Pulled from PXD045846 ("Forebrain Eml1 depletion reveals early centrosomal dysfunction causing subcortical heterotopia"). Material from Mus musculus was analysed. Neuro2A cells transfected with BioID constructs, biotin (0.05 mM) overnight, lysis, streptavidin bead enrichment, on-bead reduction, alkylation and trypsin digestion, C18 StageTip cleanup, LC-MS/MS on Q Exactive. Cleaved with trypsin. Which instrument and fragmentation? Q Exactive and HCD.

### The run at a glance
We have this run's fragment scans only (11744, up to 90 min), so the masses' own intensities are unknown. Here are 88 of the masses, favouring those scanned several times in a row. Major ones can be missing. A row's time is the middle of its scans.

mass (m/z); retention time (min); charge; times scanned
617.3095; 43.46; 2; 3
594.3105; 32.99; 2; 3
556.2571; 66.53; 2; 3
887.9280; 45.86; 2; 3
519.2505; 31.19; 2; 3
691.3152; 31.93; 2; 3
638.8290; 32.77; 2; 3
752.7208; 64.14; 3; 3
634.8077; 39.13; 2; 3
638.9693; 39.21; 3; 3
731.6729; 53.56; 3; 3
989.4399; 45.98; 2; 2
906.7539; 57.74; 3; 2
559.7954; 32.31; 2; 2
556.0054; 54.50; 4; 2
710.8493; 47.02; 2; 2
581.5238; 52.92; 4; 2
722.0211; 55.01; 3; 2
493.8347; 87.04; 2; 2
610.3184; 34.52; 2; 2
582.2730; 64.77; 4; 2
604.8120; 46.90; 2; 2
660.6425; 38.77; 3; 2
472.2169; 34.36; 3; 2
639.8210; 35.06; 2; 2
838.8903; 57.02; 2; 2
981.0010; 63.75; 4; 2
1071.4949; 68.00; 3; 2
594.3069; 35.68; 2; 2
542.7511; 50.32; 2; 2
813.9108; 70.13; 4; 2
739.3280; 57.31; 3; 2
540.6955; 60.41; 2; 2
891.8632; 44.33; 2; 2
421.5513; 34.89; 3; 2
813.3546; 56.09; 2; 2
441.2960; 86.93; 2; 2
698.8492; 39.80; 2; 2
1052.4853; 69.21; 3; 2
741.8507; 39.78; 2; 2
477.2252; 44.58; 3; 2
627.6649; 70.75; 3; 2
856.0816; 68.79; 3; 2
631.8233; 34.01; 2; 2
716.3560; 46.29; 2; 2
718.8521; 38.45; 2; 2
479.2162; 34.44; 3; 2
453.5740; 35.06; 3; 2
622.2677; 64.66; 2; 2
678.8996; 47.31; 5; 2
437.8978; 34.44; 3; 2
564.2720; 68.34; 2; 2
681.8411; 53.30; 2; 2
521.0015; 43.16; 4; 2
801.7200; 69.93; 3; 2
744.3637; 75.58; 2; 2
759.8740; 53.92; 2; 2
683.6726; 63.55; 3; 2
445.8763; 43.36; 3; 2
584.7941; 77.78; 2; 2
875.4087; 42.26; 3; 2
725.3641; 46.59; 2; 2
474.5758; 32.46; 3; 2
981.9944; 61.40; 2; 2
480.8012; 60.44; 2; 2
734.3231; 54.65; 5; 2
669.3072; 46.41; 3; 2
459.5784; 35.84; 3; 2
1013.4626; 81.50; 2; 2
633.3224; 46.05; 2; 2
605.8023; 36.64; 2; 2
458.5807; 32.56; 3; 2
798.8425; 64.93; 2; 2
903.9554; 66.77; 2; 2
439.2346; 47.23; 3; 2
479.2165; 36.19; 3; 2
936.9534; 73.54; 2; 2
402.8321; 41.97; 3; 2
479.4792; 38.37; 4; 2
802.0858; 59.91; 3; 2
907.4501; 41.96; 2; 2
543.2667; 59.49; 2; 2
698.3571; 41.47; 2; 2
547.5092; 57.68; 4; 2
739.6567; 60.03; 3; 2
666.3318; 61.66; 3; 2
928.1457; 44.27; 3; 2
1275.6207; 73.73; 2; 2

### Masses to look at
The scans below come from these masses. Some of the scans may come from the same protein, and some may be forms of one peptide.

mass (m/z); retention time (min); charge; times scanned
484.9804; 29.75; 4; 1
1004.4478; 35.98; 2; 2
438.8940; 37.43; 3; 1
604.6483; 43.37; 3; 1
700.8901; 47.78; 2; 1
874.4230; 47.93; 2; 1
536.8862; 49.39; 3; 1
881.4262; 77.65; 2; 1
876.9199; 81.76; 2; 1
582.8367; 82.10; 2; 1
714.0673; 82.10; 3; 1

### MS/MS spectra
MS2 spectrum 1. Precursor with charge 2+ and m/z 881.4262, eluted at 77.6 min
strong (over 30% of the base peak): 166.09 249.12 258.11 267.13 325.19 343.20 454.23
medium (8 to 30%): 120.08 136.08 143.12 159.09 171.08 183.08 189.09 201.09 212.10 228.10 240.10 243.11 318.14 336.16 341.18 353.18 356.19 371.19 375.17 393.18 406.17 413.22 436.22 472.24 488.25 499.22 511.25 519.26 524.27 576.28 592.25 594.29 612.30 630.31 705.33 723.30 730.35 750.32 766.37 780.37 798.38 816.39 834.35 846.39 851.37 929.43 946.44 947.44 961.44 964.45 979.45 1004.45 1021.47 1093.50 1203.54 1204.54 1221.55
Candidate: unidentified

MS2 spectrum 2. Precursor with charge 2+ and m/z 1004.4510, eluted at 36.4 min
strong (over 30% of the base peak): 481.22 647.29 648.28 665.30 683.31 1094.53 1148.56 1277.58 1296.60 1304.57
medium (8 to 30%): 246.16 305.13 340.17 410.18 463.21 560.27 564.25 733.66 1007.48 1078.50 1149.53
Candidate: unassigned

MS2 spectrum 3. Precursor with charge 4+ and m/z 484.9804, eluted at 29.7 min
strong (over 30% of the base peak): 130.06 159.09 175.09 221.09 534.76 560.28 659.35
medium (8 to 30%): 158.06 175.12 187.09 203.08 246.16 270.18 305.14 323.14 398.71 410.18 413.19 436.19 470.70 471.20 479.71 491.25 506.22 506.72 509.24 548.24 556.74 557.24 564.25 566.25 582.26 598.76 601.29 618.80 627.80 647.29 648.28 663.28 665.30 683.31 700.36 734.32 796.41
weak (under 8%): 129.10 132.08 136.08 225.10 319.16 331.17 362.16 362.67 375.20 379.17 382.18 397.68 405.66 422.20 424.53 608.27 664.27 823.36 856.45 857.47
Candidate: NAHSATTWSGQHVGGAEAR
Estimated confidence: 75%
Marked peaks: y6 at 560.28 | y11++ at 534.76 | Imm-W at 159.09 | y7 at 659.35 | y8++ at 398.71 | y2 at 246.16 | y10++ at 491.25 | y8 at 796.41 | b4 at 410.18 | b7-H2O at 665.30 | y12++ at 627.80 | b6-H2O at 564.25 | b6 at 582.26 | b3 at 323.14 | y1 at 175.12 | y12-H2O++ at 618.80 | b7 at 683.31 | b3-H2O at 305.14 | int HS at 225.10 | a4 at 382.18 | y3 at 375.20

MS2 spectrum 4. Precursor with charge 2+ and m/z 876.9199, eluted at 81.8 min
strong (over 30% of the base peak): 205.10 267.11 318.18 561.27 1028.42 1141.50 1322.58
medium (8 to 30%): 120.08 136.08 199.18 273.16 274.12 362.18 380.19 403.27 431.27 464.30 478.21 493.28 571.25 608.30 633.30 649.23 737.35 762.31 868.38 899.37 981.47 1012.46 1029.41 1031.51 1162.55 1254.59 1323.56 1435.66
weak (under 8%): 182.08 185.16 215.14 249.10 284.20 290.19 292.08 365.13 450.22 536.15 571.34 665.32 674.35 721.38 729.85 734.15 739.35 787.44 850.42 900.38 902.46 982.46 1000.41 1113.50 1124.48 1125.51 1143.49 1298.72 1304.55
Candidate: FGIIC(+57.02)MEDLIHEIY
Estimated confidence: 99%
From: Large ribosomal subunit protein uL30 (Rpl7, P14148)
Marked peaks: b3 at 318.18 | y4 at 561.27 | b2 at 205.10 | y10 at 1322.58 | int IHE at 380.19 | Imm-F at 120.08 | a4 at 403.27 | y11 at 1435.66 | y9 at 1162.55 | Imm-Y at 136.08 | int IHE-H2O at 362.18 | y8 at 1031.51 | b4 at 431.27 | int LIHE at 493.28 | a3 at 290.19 | y6 at 787.44 | y5 at 674.35 | y7 at 902.46 | int C(+57.02)MED at 536.15 | y1 at 182.08 | int GII at 284.20 | b11++ at 665.32

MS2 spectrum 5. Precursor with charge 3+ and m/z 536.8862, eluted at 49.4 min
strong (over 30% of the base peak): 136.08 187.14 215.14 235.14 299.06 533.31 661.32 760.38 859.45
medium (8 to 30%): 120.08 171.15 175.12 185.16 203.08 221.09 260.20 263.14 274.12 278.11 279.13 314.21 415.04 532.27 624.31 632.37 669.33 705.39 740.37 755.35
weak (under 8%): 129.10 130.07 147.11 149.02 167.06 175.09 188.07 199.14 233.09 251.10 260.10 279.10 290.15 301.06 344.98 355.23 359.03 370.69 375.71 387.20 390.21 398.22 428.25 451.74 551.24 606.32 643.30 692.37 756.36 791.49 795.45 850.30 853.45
Candidate: no confident match
Part of the spectrum fits: TIVVELEDR (2+, m/z 537.29): y1 at 175.12 | b2 at 215.14 | y2 at 290.15 | b3 at 314.21 | y4 at 532.27 | y5 at 661.32 | y6 at 760.38 | y7 at 859.45

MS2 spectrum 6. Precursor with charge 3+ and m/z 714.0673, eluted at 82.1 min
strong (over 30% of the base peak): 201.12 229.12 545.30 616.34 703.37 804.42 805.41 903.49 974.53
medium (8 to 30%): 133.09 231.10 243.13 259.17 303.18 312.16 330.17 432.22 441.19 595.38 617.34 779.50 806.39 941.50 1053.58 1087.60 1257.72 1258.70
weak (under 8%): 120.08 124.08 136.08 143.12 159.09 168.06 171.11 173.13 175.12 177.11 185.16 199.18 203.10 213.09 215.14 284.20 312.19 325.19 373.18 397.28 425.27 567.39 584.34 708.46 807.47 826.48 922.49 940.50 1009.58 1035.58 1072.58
Candidate: none found

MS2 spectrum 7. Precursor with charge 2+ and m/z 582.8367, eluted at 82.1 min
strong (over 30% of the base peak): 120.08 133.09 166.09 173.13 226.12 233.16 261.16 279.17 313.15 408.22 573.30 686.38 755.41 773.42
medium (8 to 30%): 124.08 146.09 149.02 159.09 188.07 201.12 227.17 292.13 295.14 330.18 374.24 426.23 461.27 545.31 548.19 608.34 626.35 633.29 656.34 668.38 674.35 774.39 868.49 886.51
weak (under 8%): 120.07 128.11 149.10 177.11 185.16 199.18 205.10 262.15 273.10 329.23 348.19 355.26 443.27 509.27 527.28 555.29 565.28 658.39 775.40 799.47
Candidate: VTPQSLFILF
Estimated confidence: 99%
From: Polypyrimidine tract-binding protein 1 (Ptbp1, P17225)
Marked peaks: Imm-F at 120.08 | y1 at 166.09 | y2 at 279.17 | int PQ at 226.12 | int PQSLFI at 686.38 | int PQS at 313.15 | int PQSLF at 573.30 | y2-H2O at 261.16 | b4-H2O at 408.22 | a2 at 173.13 | b7-H2O at 755.41 | b7 at 773.42 | b6-H2O at 608.34 | b4 at 426.23 | b2 at 201.12 | int SLFI at 461.27 | int PQS-H2O at 295.14 | b6 at 626.35 | int IL at 227.17 | int SLF-H2O at 330.18 | b8-H2O at 868.49 | b8 at 886.51 | y3-H2O at 374.24 | int IL-CO at 199.18 | int SLF at 348.19

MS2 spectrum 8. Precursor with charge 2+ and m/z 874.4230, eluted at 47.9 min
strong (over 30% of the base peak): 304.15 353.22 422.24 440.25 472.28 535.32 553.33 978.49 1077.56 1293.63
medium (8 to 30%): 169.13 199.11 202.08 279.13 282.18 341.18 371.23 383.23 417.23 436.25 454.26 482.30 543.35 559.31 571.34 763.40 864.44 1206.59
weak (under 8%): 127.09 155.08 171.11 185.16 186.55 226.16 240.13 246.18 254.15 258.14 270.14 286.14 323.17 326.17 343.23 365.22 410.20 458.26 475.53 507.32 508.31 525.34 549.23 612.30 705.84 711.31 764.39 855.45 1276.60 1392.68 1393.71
Candidate: NSGPVSEVNTGFSPEVK
Estimated confidence: 90%
From: Serine/arginine repetitive matrix protein 2 (Srrm2, Q8BTI8)
Marked peaks: y4 at 472.28 | y12 at 1293.63 | y9 at 978.49 | y10 at 1077.56 | y4-H2O at 454.26 | y11 at 1206.59 | y5 at 559.31 | y8 at 864.44 | y7 at 763.40 | int SGPV at 341.18 | b2 at 202.08 | y13 at 1392.68 | y2 at 246.18 | int PEV at 326.17 | int GPV at 254.15

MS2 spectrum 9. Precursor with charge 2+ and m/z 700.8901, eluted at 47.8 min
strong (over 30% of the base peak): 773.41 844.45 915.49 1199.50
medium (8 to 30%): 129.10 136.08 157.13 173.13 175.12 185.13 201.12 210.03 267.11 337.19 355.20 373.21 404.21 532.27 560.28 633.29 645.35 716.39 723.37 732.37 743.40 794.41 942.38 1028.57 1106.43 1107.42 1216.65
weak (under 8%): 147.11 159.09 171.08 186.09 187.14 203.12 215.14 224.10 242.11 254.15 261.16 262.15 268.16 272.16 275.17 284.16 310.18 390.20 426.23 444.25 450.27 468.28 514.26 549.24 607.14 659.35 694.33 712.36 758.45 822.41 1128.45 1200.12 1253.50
Candidate: no confident match

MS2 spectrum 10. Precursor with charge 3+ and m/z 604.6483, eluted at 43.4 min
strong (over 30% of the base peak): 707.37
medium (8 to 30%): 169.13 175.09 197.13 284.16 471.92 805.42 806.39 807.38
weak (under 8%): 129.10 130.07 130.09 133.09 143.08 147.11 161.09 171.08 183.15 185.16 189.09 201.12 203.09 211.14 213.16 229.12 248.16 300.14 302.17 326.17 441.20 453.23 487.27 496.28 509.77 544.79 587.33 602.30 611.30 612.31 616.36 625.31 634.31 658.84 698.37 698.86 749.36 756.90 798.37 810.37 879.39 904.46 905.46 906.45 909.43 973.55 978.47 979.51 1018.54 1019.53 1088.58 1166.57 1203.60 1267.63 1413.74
Candidate: MAPVPLDDSNRPASLTK
Estimated confidence: 99%
From: Bcl-2-associated transcription factor 1 (Bclaf1, Q8K019)
Marked peaks: y13++ at 707.37 | int PV-CO at 169.13 | int SLT-H2O at 284.16 | int PV at 197.13 | y15++ at 805.42 | a2 at 175.09 | y11++ at 602.30 | y12++ at 658.84 | int SLT at 302.17 | y2 at 248.16 | y13-NH3++ at 698.86 | b2 at 203.09 | y13-H2O++ at 698.37 | y1 at 147.11 | int PL-CO at 183.15 | y11 at 1203.60 | y13 at 1413.74 | y14++ at 756.90 | y10++ at 544.79 | y1-H2O at 129.10 | b3 at 300.14 | y9 at 973.55 | int PLDD at 441.20 | int PLD at 326.17 | y6 at 616.36 | y10 at 1088.58 | int SL at 201.12 | y1-NH3 at 130.09 | int PL at 211.14 | y9++ at 487.27 | int LD at 229.12

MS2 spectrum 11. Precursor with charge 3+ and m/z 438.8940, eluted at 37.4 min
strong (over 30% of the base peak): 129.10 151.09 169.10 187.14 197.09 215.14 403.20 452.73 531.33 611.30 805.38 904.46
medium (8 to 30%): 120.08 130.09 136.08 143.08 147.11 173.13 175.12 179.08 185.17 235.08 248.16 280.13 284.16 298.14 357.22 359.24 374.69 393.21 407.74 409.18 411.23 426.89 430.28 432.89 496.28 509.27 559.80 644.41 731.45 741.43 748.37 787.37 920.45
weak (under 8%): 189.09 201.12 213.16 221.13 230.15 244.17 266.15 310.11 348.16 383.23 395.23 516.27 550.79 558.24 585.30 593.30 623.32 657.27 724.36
Candidate: C(+57.02)LFVDLGVYTK
Estimated confidence: 90%
From: DNA-directed primase/polymerase protein (Primpol, Q6P1E7)
Marked peaks: b7 at 805.38 | b8 at 904.46 | y1-H2O at 129.10 | y1 at 147.11 | y1-NH3 at 130.09 | Imm-F at 120.08 | y2 at 248.16 | b6 at 748.37 | prec-H2O+++ at 432.89 | y3 at 411.23 | Imm-Y at 136.08 | y5++ at 284.16 | y3-H2O at 393.21 | b7-H2O at 787.37 | y2-H2O at 230.15

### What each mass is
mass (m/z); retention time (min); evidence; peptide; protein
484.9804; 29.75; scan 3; NAHSATTWSGQHVGGAEAR (uncertain); -
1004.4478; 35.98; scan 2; unknown; -
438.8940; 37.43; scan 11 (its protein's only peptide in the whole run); C(+57.02)LFVDLGVYTK; Primpol (rests on one peptide)
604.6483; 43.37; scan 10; MAPVPLDDSNRPASLTK; Bclaf1
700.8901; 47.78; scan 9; unknown; -
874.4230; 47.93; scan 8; NSGPVSEVNTGFSPEVK; Srrm2
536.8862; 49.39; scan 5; unknown; -
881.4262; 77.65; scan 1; unknown; -
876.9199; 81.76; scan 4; FGIIC(+57.02)MEDLIHEIY; Rpl7
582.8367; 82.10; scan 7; VTPQSLFILF; Ptbp1
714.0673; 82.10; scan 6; unknown; -